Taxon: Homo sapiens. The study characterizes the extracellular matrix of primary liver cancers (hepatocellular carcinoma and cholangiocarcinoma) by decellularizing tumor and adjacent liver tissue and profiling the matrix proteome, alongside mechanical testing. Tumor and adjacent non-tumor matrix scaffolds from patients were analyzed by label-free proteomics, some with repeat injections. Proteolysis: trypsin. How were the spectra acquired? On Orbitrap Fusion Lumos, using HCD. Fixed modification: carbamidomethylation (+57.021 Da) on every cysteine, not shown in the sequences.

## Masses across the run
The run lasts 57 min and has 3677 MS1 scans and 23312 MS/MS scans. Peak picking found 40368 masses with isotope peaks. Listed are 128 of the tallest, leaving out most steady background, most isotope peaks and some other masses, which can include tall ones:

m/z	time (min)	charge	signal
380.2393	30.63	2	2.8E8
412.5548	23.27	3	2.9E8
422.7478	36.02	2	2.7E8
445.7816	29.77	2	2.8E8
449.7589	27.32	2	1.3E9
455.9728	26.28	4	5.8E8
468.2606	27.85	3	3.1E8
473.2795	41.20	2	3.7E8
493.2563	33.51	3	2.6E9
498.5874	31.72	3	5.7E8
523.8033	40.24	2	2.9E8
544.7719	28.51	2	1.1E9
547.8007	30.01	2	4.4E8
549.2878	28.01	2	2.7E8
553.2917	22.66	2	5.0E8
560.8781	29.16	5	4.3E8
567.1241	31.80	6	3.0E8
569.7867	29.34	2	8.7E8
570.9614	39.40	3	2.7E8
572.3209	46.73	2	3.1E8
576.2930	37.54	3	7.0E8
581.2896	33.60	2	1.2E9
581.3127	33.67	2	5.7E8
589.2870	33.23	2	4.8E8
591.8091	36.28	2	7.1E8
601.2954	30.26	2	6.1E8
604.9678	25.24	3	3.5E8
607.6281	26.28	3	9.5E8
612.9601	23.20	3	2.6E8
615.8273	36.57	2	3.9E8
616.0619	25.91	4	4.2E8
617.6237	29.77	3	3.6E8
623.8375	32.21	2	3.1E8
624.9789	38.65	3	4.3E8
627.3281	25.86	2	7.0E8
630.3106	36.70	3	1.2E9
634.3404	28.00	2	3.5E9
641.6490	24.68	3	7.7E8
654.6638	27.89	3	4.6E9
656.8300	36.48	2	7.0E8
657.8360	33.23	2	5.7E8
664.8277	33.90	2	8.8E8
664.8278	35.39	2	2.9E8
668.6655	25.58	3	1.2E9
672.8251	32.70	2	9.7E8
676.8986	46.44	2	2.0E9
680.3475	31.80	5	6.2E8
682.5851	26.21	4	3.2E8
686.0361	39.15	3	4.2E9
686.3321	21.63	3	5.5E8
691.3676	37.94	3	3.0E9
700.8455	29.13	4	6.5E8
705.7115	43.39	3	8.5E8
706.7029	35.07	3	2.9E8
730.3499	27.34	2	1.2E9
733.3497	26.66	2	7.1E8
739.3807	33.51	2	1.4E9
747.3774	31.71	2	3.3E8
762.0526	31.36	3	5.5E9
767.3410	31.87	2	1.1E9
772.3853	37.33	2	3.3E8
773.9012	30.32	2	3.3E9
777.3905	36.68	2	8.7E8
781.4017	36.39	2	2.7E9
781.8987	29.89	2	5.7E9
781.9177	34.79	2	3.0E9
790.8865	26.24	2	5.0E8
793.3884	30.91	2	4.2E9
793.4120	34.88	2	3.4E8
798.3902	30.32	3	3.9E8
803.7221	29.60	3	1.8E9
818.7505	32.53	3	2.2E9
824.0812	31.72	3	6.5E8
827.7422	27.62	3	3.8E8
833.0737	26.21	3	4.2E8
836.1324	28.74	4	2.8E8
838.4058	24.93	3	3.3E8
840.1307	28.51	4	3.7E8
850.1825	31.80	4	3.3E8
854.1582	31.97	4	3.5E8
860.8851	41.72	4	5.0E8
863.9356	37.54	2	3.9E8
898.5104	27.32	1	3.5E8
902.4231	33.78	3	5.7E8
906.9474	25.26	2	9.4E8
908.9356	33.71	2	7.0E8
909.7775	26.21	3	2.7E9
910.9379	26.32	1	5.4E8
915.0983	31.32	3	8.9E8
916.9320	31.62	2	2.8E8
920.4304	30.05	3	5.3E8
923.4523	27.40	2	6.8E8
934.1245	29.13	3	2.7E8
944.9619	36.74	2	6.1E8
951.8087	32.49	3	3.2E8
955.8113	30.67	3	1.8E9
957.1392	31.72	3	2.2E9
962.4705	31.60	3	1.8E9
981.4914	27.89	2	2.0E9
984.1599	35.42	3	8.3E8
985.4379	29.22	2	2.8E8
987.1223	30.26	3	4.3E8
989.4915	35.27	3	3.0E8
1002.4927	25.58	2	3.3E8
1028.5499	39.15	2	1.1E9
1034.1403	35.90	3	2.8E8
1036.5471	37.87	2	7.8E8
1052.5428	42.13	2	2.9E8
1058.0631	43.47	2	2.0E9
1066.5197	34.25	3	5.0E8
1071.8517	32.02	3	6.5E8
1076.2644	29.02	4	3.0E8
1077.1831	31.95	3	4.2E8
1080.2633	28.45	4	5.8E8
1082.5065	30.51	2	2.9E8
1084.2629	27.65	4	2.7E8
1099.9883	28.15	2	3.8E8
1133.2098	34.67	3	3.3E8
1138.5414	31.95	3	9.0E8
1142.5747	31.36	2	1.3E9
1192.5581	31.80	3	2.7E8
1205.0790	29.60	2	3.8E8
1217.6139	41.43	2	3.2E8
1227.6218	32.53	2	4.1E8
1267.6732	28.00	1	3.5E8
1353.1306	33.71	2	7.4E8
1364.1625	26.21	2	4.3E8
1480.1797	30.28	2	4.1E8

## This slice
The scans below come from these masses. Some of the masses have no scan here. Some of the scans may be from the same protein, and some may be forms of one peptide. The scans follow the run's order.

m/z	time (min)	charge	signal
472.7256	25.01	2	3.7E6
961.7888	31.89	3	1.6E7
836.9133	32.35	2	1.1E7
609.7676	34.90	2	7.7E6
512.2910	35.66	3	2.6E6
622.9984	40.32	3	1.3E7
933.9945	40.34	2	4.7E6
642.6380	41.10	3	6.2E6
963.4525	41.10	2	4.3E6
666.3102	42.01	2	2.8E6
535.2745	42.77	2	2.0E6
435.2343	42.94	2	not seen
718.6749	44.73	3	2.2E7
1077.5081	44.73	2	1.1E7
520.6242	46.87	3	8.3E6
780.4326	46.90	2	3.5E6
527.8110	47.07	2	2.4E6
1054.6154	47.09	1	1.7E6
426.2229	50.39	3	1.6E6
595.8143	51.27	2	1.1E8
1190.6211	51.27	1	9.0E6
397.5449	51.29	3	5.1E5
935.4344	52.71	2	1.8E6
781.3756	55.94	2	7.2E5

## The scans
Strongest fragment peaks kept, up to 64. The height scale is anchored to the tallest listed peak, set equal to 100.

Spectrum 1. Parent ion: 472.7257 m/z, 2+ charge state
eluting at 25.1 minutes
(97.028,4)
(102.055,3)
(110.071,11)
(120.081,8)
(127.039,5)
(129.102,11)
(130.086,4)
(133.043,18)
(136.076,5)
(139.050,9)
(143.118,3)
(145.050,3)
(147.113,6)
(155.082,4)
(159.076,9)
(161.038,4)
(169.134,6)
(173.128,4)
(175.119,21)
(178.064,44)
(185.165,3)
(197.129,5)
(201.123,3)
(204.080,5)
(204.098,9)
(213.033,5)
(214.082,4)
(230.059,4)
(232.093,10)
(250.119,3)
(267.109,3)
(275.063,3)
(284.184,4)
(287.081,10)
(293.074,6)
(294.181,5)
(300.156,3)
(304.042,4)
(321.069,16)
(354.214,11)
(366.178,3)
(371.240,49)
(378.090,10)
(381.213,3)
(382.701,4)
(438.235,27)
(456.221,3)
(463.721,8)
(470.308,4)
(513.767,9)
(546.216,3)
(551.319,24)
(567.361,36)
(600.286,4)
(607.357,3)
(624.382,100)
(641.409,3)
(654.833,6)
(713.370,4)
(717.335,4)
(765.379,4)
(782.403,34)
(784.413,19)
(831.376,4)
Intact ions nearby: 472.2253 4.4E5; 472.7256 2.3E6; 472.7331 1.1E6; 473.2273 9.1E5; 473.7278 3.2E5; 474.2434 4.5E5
Annotated peaks:
624.382	y6
371.240	y3
567.361	y5
175.119	y1
784.413	y7
133.043	a1
321.069	b2
354.214	y3-17
378.090	b3
463.721	prec-18^2
169.134	int(PV-28)
293.074	a2
294.181	int(PVP)
197.129	int(PV)
470.308	y4
155.082	int(GP)
284.184	y5^2
607.357	y6-17
Best hit: CCGPVPVR
ID confidence: 0.99
Source protein: Protein-glutamine gamma-glutamyltransferase 2 (TGM2, P21980)

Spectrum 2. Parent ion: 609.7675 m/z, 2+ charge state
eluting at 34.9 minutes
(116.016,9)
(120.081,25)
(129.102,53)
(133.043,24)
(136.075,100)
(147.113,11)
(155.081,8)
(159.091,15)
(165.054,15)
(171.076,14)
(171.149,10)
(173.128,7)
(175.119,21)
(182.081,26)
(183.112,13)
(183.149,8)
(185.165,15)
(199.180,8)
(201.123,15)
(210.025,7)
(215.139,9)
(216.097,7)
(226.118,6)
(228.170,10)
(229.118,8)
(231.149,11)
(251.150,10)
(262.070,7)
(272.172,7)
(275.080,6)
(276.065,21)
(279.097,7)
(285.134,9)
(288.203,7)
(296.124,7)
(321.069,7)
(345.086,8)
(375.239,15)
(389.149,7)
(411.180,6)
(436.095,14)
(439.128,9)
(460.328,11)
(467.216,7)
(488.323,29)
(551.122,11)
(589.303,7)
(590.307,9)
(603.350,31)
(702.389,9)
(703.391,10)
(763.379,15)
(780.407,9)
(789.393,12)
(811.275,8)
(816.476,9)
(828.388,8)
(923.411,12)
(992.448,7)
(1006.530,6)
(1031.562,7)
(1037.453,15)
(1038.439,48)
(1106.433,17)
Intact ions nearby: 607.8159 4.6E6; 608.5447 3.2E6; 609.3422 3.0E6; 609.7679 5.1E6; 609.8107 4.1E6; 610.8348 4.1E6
Annotated peaks:
136.075	immonium Y
603.350	b5
488.323	b4
182.081	y1
120.081	immonium F
133.043	immonium C(cam)
1037.453	b8
375.239	b3
763.379	b6
436.095	int(DCC)
923.411	b7
460.328	a4
228.170	b2
439.128	y3-17
296.124	y2
279.097	y2-17
389.149	int(LDC)
Best hit: KVFLDCCNY
ID confidence: 0.99
Source protein: Complement C3 (C3, P01024)

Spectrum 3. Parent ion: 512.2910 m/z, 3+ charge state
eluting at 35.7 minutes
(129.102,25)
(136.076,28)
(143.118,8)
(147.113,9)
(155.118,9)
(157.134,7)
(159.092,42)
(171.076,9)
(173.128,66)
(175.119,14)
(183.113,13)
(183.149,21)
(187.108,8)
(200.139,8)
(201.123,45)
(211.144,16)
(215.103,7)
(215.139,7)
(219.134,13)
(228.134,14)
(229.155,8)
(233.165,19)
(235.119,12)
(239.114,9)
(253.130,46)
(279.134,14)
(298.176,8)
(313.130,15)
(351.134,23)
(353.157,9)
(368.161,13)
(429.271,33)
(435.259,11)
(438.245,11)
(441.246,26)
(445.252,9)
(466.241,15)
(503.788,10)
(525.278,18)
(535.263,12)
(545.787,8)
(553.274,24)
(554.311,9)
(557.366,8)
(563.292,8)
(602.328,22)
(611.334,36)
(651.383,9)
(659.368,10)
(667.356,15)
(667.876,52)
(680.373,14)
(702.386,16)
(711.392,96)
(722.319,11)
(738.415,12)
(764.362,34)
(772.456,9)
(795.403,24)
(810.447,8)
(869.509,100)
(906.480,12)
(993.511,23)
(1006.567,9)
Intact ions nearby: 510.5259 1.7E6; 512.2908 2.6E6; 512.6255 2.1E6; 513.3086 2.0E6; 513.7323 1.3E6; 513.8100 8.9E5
Annotated peaks:
869.509	y8
711.392	y13^2
173.128	a2
667.876	y12^2
201.123	b2
611.334	y11^2
429.271	y4
441.246	int(PSQK)
602.328	b11^2
183.149	int(PL-28)
211.144	int(PL)
702.386	b13^2
466.241	int(INTH)
228.134	int(IN)
183.113	b2-18
219.134	y2
235.119	int(HP)
435.259	y8^2
659.368	y12-17^2
503.788	y9^2
1006.567	y9
651.383	int(PSQKPL)
353.157	int(NTH)
554.311	y10^2
772.456	y7
239.114	int(TH)
557.366	y5
200.139	int(IN-28)
298.176	int(PLS)
Best hit: LSINTHPSQKPLSI
ID confidence: 0.99
Source protein: Complement C3 (C3, P01024)

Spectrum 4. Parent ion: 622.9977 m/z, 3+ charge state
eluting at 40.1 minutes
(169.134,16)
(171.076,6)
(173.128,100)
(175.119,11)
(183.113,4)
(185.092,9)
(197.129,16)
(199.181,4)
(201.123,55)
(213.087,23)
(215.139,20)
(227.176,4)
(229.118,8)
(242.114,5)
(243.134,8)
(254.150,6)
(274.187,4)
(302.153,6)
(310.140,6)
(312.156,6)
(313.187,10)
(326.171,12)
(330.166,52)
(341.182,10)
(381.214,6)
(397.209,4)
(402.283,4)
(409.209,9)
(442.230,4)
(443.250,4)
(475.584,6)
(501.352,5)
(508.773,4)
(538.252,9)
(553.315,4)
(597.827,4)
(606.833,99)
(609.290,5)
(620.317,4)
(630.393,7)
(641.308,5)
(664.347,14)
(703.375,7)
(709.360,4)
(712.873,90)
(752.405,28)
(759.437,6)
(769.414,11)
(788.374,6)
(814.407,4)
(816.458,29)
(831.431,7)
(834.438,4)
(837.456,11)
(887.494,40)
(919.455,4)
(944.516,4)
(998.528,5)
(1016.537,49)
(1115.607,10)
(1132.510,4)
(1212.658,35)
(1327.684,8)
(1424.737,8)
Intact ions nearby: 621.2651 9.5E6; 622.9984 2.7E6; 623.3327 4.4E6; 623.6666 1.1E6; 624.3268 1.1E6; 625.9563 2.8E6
Annotated peaks:
173.128	a2
606.833	y11^2
712.873	y13^2
201.123	b2
330.166	b3
1016.537	y9
887.494	y8
1212.658	y11
816.458	y7
213.087	int(PD)
215.139	int(EI-28)
169.134	int(PV-28)
197.129	int(PV)
664.347	y12^2
326.171	int(IPD)
769.414	y14^2
175.119	y1
1115.607	y10
185.092	int(PD-28)
538.252	int(PDPVE)
409.209	int(PDPV)
1327.684	y12
1424.737	y13
229.118	int(VE)
243.134	int(EI)
630.393	y5
759.437	y6
312.156	b3-18
310.140	int(PDP)
501.352	y4
998.528	y9-18
609.290	int(PDPVEA)
274.187	y2
183.113	b2-18
443.250	b4
397.209	int(PVEA)
597.827	y11-18^2
508.773	y9^2
402.283	y3
Best hit: TVEIPDPVEAGEEVKVR
ID confidence: 0.99
Source protein: Protein-glutamine gamma-glutamyltransferase 2 (TGM2, P21980)

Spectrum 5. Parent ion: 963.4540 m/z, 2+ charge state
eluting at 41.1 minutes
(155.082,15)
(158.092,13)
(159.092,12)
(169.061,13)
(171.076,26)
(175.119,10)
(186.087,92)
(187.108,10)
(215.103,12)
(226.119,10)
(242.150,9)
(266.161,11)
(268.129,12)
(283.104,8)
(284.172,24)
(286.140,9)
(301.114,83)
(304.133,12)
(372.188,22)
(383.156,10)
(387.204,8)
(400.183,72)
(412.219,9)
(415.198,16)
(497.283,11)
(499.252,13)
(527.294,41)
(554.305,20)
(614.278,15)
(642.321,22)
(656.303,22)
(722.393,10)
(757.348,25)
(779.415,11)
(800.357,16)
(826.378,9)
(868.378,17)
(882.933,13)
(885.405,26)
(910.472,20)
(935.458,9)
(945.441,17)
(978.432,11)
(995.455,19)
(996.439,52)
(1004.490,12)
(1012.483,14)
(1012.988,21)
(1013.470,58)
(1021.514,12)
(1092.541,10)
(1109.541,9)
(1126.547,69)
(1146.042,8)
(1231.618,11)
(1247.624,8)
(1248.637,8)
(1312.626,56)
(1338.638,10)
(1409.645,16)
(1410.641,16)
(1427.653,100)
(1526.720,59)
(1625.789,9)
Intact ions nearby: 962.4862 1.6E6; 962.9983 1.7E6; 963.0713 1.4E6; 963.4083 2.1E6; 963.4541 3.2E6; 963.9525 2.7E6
Annotated peaks:
1427.653	y12
186.087	b2
301.114	b3
400.183	b4
1126.547	y10
1526.720	y13
1013.470	y9
1312.626	y11
996.439	y9-17
527.294	y5
885.405	y8
757.348	y7
284.172	y2
642.321	y6
372.188	a4
995.455	y9-18
868.378	y8-17
800.357	b7
1410.641	y12-17
1409.645	y12-18
415.198	int(DWI)
614.278	b6
169.061	b2-17
499.252	b5
158.092	a2
159.092	immonium W
215.103	int(DV)
266.161	y2-18
187.108	int(SV)
383.156	b4-17
242.150	int(IQ)
286.140	int(ADV)
1625.789	y14
283.104	b3-18
Best hit: NADVVDWIQQDDGSVHK
ID confidence: 0.99
Source protein: Protein-glutamine gamma-glutamyltransferase 2 (TGM2, P21980)

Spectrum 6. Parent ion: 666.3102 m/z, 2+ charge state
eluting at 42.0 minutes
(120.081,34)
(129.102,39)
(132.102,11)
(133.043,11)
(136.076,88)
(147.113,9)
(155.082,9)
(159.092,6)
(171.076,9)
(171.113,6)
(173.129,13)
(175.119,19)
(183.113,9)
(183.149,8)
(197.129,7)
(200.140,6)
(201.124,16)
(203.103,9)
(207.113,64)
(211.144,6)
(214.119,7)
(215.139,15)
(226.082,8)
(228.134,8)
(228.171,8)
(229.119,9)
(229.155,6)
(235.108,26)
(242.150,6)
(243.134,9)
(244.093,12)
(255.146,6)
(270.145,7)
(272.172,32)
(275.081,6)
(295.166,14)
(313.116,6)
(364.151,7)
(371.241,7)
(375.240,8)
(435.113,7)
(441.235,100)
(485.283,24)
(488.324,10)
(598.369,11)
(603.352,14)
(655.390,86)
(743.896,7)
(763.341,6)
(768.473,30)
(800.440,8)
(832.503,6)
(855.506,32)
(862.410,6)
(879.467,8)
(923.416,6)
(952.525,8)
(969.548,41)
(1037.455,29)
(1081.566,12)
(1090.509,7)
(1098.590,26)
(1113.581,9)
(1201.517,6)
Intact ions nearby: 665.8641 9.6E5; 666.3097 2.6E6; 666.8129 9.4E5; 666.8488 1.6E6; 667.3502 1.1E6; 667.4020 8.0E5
Compared with scan 2, this peptide measures about 113.09 Da heavier. The peaks in common include that scan's b2, b3, b4, b5, b7 and b8. Shifted by that mass: scan 2's y1 to 295.166 (y2 here).
Annotated peaks:
136.076	immonium Y
120.081	immonium F
1037.455	b8
295.166	y2
603.352	b5
132.102	y1
133.043	immonium C(cam)
488.324	b4
375.240	b3
228.171	b2
435.113	int(CCN)
211.144	b2-17
923.416	b7
Best hit: KVFLDCCNYI
ID confidence: 0.95
Source protein: Complement C3 (C3, P01024)

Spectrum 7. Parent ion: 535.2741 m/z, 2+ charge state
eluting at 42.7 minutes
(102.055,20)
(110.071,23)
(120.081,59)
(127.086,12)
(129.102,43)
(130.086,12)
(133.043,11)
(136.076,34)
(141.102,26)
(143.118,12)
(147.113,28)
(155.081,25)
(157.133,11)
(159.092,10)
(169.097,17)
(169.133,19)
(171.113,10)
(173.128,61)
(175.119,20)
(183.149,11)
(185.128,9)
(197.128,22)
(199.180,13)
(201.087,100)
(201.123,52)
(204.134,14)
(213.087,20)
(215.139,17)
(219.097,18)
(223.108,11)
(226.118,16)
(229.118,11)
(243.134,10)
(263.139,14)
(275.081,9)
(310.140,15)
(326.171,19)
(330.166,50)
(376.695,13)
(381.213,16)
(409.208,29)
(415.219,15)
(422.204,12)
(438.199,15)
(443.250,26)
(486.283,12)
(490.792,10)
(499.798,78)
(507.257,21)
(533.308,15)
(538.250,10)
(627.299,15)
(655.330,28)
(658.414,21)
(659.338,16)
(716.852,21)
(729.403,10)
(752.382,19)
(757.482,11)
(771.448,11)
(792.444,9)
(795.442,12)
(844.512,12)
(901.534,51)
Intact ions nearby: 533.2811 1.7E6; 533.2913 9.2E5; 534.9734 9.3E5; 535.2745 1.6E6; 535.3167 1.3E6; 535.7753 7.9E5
Relative to scan 4, this peptide measures about 797.44 Da lighter. Recurring here: scan 4's b2, b3 and b4. Shifted by that mass: scan 4's y9 to 219.097 (y2 here), y11 to 415.219 (y4 here), y13 to 627.299 (y6 here).
Annotated peaks:
201.087	y2-18
173.128	a2
201.123	b2
330.166	b3
409.208	int(PDPV)
655.330	b6
443.250	b4
102.055	immonium E
752.382	b7
326.171	int(IPD)
219.097	y2
627.299	y6
415.219	y4
310.140	int(PDP)
538.250	int(PDPVE)
Best hit: TVEIPDPVEA
ID confidence: 0.99
Source protein: Protein-glutamine gamma-glutamyltransferase 2 (TGM2, P21980)

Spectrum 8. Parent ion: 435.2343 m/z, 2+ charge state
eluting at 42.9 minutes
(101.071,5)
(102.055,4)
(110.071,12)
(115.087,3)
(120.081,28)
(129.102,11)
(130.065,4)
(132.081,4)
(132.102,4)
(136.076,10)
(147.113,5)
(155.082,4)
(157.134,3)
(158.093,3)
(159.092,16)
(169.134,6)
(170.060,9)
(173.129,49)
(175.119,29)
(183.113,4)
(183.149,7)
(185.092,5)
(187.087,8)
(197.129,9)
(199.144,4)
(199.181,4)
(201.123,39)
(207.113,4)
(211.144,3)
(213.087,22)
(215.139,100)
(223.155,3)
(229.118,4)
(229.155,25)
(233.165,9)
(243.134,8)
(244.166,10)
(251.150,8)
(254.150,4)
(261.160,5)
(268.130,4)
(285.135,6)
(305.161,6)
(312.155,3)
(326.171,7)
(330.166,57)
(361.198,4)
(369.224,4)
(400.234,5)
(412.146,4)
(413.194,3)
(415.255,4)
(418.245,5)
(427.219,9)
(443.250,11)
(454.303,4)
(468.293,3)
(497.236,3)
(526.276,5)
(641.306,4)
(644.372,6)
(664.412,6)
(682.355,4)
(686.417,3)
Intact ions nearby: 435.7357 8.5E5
Compared with scan 7, the neutral mass is about 200.08 Da lighter. Shared peaks include that scan's b2, b3 and b4. Shifted by that mass: scan 7's y4 to 215.139 (y2 here), y6 to 427.219 (y4 here).
Annotated peaks:
215.139	y2
330.166	b3
173.129	a2
201.123	b2
213.087	int(PD)
443.250	b4
197.129	y2-18
427.219	y4
243.134	int(EI)
183.149	int(IP-28)
326.171	int(IPD)
185.092	int(PD-28)
183.113	b2-18
415.255	a4
229.118	int(VE)
102.055	immonium E
312.155	b3-18
211.144	int(IP)
Best hit: TVEIPDPV
ID confidence: 0.85
Alternative assignments: other (0.15)
Source protein: Protein-glutamine gamma-glutamyltransferase 2 (TGM2, P21980)

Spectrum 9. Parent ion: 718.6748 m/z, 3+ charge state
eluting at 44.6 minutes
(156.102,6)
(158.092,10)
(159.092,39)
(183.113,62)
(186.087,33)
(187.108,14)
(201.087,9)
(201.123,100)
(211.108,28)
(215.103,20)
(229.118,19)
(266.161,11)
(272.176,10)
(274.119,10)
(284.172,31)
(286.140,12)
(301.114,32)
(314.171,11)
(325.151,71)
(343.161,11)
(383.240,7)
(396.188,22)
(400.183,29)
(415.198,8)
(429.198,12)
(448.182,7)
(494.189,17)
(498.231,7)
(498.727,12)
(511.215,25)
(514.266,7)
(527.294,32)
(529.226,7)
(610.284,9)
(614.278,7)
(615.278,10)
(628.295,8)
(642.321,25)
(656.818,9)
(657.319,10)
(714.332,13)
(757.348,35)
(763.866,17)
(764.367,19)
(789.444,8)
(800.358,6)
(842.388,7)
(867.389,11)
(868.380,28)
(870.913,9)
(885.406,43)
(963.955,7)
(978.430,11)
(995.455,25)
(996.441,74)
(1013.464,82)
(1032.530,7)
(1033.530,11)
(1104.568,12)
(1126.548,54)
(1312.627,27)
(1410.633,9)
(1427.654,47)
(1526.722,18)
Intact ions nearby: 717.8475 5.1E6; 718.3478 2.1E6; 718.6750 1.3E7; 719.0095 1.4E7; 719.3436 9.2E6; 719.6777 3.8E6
Compared with scan 5, this peptide measures about 228.11 Da heavier. Shared peaks include that scan's y6, y7, y8, y9, y10, y11, y12 and y13. Shifted by that mass: that scan's b3 to 529.226 (b5 here), b4 to 628.295 (b6 here), b6 to 842.388 (b8 here).
Annotated peaks:
201.123	a2
1013.464	y9
996.441	y9-17
325.151	b3-18
1126.548	y10
1427.654	y12
885.406	y8
159.092	immonium W
757.348	y7
186.087	int(NA)
527.294	y5
301.114	int(NAD)
284.172	y2
400.183	int(VNAD)
211.108	b2-18
868.380	y8-17
1312.627	y11
995.455	y9-18
642.321	y6
511.215	b5-18
396.188	b4-18
215.103	int(DV)
764.367	y13^2 M+1
229.118	b2
1526.722	y13
763.866	y13^2
187.108	int(SV)
714.332	y12^2
429.198	int(DVVD)
498.727	y9-17^2
286.140	int(ADV)
314.171	int(DVV)
266.161	y2-18
343.161	b3
867.389	y8-18
158.092	int(NA-28)
657.319	y11^2 M+1
1410.633	y12-17
610.284	b6-18
656.818	y11^2
870.913	y15^2
628.295	b6
415.198	int(DWI)
842.388	b8
498.231	y9-18^2
383.240	y3
514.266	int(VDWI)
529.226	b5
Best hit: EVNADVVDWIQQDDGSVHK
ID confidence: 0.99
Source protein: Protein-glutamine gamma-glutamyltransferase 2 (TGM2, P21980)

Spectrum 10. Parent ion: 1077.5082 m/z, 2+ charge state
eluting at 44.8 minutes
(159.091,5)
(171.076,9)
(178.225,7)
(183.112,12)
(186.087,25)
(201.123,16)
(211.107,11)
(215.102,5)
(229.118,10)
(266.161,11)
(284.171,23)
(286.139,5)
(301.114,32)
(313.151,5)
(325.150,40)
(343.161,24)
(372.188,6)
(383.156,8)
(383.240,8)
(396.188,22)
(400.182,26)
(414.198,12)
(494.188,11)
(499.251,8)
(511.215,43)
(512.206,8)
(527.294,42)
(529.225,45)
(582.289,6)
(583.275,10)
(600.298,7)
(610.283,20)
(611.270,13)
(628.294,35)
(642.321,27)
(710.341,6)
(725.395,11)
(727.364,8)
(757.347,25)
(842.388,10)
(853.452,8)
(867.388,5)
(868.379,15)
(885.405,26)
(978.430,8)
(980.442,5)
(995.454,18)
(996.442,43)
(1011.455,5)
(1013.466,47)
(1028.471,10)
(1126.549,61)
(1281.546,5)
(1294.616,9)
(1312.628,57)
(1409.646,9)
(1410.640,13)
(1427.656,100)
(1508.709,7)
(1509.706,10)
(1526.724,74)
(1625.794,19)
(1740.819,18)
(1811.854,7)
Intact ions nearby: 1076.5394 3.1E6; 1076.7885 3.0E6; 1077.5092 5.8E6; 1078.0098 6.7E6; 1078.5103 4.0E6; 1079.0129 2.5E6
Same neutral mass as scan 9, in a different charge state and at about the same time. Shared peaks include that scan's y6, y7, y8, y9, y10, y11, y12 and y13.
Annotated peaks:
1427.656	y12
1526.724	y13
1126.549	y10
1312.628	y11
1013.466	y9
529.225	b5
511.215	b5-18
996.442	y9-17
527.294	y5
325.150	b3-18
628.294	b6
301.114	int(NAD)
642.321	y6
885.405	y8
400.182	int(VNAD)
186.087	int(NA)
757.347	y7
343.161	b3
284.171	y2
396.188	b4-18
610.283	b6-18
1625.794	y14
1740.819	y15
995.454	y9-18
201.123	a2
868.379	y8-17
611.270	b6-17
1410.640	y12-17
414.198	b4
211.107	b2-18
266.161	y2-18
1509.706	y13-17
229.118	b2
1028.471	b9
842.388	b8
1409.646	y12-18
1294.616	y11-18
727.364	b7
383.240	y3
600.298	a6
1508.709	y13-18
1811.854	y16
710.341	b7-17
215.102	int(DV)
159.091	immonium W
286.139	int(ADV)
867.388	y8-18
Best hit: EVNADVVDWIQQDDGSVHK
ID confidence: 0.99
Source protein: Protein-glutamine gamma-glutamyltransferase 2 (TGM2, P21980)

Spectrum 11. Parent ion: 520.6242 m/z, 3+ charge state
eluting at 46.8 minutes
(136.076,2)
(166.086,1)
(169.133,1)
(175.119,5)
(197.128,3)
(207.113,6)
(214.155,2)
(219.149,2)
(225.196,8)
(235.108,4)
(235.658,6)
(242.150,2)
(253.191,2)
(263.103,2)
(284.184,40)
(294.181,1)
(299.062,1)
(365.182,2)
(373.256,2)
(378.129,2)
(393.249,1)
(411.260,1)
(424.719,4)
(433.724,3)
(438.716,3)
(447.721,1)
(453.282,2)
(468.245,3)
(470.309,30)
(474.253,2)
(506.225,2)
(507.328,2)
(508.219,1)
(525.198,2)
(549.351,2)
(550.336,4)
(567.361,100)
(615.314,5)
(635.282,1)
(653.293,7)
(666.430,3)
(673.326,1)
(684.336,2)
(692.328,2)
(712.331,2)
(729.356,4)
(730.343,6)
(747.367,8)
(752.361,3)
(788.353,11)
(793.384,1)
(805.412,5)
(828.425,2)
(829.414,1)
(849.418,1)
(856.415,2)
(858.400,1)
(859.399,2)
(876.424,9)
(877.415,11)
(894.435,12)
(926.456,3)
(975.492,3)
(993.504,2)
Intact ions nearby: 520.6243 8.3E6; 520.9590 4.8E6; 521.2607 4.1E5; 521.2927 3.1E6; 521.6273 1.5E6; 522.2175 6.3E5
Annotated peaks:
567.361	y5
284.184	y5^2
470.309	y4
894.435	b7
877.415	b7-17
876.424	b7-18
747.367	b6
730.343	b6-17
235.658	y4^2
175.119	y1
615.314	b5-17
729.356	b6-18
235.108	int(DF-28)
550.336	y5-17
975.492	b8-18
468.245	b4-17
438.716	b7-18^2
666.430	y6
197.128	int(VP)
525.198	int(DFDF)
993.504	b8
214.155	a2
373.256	y3
506.225	int(KDFD)
378.129	int(DFD)
263.103	int(DF)
242.150	b2
365.182	b6-18^2
453.282	y4-17
294.181	int(VPP)
393.249	int(VPPV)
169.133	int(VP-28)
447.721	b7^2
Best hit: QLKDFDFVPPVVR
ID confidence: 0.99
Source protein: Complement C3 (C3, P01024)

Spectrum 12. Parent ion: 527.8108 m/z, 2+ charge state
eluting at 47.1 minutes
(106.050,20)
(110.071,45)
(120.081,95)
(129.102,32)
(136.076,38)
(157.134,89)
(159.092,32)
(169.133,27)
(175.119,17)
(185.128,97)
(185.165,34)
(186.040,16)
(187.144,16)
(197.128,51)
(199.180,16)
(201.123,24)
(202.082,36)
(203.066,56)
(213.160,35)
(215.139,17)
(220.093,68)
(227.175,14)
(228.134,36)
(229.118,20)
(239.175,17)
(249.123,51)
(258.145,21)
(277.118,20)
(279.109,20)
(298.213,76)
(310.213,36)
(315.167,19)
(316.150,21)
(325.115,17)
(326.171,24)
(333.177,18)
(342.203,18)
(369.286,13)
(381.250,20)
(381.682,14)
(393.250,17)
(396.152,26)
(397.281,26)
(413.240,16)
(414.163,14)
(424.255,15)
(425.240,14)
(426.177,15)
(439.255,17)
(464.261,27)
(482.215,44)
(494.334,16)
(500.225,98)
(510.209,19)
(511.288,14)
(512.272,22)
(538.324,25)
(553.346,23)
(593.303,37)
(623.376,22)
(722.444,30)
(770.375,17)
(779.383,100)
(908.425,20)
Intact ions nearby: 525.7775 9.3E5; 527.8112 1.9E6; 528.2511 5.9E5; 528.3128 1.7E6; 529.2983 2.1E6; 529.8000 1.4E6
Annotated peaks:
185.128	b2
157.134	a2
298.213	b3
220.093	y2
203.066	y2-17
310.213	int(PVI)
202.082	y2-18
722.444	b7
397.281	b4
326.171	int(VEP)
512.272	y5-17
623.376	b6
316.150	y3-17
106.050	y1
315.167	y3-18
342.203	int(LVE)
333.177	y3
439.255	int(LVEP)
424.255	int(PVIN)
511.288	y5-18
425.240	int(VEPV)
369.286	a4
Best hit: ALLVEPVINS
ID confidence: 0.99
Source protein: Protein-glutamine gamma-glutamyltransferase 2 (TGM2, P21980)

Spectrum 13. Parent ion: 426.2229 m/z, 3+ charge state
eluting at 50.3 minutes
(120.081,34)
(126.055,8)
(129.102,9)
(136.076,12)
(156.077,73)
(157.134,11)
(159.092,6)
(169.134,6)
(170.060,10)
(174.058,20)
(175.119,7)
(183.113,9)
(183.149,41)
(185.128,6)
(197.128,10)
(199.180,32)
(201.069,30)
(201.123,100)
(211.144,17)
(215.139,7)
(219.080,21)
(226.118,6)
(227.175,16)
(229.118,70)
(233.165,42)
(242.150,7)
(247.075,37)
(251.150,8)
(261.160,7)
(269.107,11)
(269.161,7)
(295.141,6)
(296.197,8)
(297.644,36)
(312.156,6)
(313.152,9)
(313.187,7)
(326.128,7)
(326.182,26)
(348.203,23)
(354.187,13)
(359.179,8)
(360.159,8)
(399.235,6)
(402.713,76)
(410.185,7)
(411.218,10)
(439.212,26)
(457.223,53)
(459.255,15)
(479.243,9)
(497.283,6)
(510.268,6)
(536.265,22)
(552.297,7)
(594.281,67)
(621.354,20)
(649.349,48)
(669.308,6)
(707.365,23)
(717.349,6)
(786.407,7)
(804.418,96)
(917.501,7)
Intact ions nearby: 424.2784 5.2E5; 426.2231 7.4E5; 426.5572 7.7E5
Annotated peaks:
804.418	y7
402.713	y7^2
156.077	y1
229.118	y4^2
594.281	y5
457.223	y4
649.349	int(PLHMGL)
183.149	int(LP-28)
247.075	b2
297.644	y5^2
199.180	int(LL-28)
326.182	y3
439.212	y4-18
707.365	y6
348.203	int(PLH)
536.265	int(PLHMG)
219.080	a2
211.144	int(LP)
227.175	int(LL)
459.255	y8^2
354.187	y6^2
269.107	int(HM)
479.243	int(PLHM)
360.159	b3
251.150	y2-18
917.501	y8
326.128	int(HMG)
269.161	y2
Best hit: MDLLPLHMGLH
ID confidence: 0.99
Source protein: Protein-glutamine gamma-glutamyltransferase 2 (TGM2, P21980)

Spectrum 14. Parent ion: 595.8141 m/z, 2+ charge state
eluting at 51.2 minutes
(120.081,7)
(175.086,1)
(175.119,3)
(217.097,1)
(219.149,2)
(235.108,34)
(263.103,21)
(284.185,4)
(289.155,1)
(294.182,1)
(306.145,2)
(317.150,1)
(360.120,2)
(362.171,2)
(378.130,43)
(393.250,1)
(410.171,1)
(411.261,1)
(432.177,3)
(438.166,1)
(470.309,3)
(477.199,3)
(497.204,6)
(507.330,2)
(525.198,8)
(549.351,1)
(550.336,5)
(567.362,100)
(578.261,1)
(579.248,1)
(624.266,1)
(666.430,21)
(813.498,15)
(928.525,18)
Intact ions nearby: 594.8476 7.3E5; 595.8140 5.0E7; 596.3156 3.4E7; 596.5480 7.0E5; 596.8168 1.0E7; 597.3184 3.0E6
Relative to scan 11, the neutral mass is about 369.24 Da lighter. The peaks in common include that scan's y1, y4, y5, y5^2 and y6. Shifted by that mass: scan 11's b6 to 378.130 (b3 here), b7 to 525.198 (b4 here), b8 to 624.266 (b5 here).
Annotated peaks:
567.362	y5
378.130	b3
235.108	a2
666.430	y6
263.103	b2
928.525	y8
813.498	y7
525.198	b4
120.081	immonium F
497.204	a4
550.336	y5-17
284.185	y5^2
470.309	y4
175.119	y1
362.171	int(DFV)
360.120	b3-18
624.266	b5
393.250	int(VPPV)
410.171	int(FDF)
294.182	int(VPP)
Best hit: DFDFVPPVVR
ID confidence: 0.99
Source protein: Complement C3 (C3, P01024)

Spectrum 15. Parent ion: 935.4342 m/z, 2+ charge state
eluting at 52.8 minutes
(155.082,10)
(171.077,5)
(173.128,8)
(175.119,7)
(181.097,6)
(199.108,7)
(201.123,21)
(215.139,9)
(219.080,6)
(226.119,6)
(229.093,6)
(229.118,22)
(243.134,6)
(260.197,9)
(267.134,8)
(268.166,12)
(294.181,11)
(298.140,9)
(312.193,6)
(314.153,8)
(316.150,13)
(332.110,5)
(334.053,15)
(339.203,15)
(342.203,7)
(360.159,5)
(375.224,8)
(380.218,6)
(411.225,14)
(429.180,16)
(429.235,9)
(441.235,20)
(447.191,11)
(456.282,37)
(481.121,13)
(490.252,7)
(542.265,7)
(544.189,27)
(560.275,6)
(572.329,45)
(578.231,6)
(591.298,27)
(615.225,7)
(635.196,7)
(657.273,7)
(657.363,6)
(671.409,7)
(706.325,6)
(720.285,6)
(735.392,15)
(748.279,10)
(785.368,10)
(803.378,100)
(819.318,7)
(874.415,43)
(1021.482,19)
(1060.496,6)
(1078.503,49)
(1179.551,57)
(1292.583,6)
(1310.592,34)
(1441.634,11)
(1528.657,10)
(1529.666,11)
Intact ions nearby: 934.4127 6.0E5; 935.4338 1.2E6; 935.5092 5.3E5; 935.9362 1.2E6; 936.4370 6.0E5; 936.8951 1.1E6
Annotated peaks:
803.378	y7
1179.551	y11
1078.503	y10
874.415	y8
1310.592	y12
544.189	int(PDTDD)
591.298	y5
229.118	b2
201.123	a2
1021.482	y9
411.225	b4-18
316.150	int(DIS)
1441.634	y13
1529.666	y14 M+1
447.191	int(DISM)
1528.657	y14
785.368	y7-18
260.197	y2
429.235	b4
298.140	int(DIS-18)
375.224	y3
342.203	b3
490.252	y4
657.273	int(PDTDDL)
542.265	b5-18
706.325	y6
219.080	int(SM)
1292.583	y12-18
1060.496	y10-18
560.275	b5
332.110	int(DTD)
Best hit: LDISMMTGFAPDTDDLK
ID confidence: 0.99
Source protein: Complement C3 (C3, P01024)

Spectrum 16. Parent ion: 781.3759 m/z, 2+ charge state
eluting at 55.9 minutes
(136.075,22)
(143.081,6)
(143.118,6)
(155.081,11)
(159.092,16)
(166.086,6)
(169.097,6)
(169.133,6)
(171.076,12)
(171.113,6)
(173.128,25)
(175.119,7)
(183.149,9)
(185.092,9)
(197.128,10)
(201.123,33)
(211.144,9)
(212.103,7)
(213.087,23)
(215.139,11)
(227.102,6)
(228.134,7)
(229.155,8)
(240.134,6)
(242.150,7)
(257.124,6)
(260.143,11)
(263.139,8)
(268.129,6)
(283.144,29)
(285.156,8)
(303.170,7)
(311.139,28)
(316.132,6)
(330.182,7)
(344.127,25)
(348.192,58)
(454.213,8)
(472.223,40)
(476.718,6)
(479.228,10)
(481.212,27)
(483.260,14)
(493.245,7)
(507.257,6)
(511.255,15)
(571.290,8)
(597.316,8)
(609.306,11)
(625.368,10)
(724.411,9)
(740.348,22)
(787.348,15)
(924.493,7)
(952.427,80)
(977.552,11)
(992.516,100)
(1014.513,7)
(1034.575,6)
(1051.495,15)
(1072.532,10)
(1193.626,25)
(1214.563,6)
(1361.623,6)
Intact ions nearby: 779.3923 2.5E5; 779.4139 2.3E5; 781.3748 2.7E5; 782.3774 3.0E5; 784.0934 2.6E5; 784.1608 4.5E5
Annotated peaks:
952.427	y8
348.192	b3
472.223	int(PDMK)
201.123	b2
481.212	y4
173.128	a2
344.127	int(PDM)
136.075	immonium Y
740.348	y6
511.255	b4
1051.495	y9
483.260	a4
609.306	y5
330.182	b3-18
493.245	b4-18
1361.623	y11
1214.563	y10
166.086	y1
507.257	int(FYVP)
476.718	y8^2
316.132	int(PSM)
Best hit: SIFYVPDMKPSMF
ID confidence: 0.99
Source protein: Heat shock protein 75 kDa, mitochondrial (TRAP1, Q12931)

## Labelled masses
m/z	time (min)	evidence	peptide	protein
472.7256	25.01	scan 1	CCGPVPVR	TGM2
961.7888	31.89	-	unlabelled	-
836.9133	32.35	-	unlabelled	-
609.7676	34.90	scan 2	KVFLDCCNY	C3
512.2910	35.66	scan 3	LSINTHPSQKPLSI	C3
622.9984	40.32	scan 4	TVEIPDPVEAGEEVKVR	TGM2
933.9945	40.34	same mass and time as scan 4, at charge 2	TVEIPDPVEAGEEVKVR	TGM2
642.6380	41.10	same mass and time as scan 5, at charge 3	NADVVDWIQQDDGSVHK	TGM2
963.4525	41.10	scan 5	NADVVDWIQQDDGSVHK	TGM2
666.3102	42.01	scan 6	KVFLDCCNYI	C3
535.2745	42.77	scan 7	TVEIPDPVEA	TGM2
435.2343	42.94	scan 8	TVEIPDPV	TGM2
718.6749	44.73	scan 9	EVNADVVDWIQQDDGSVHK	TGM2
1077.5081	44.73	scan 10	EVNADVVDWIQQDDGSVHK	TGM2
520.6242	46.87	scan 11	QLKDFDFVPPVVR	C3
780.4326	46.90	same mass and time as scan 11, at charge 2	QLKDFDFVPPVVR	C3
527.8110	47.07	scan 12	ALLVEPVINS	TGM2
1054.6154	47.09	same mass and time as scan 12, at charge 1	ALLVEPVINS	TGM2
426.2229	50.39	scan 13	MDLLPLHMGLH	TGM2
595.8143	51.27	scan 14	DFDFVPPVVR	C3
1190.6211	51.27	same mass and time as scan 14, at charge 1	DFDFVPPVVR	C3
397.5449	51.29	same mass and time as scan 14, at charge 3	DFDFVPPVVR	C3
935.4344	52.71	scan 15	LDISMMTGFAPDTDDLK	C3
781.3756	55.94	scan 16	SIFYVPDMKPSMF	TRAP1

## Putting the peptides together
- Scans 1, 4, 5, 7, 8, 9, 10, 12 and 13: 8 peptides of Protein-glutamine gamma-glutamyltransferase 2 (TGM2, P21980). These scans cover residues 370-377, 396-414, 565-574 and 635-662 of its 687 residues.
- Scans 2, 3, 6, 11, 14 and 15: 6 peptides of Complement C3 (C3, P01024). These scans cover residues 409-422, 722-731, 1242-1254 and 1403-1419 of its 1663 residues.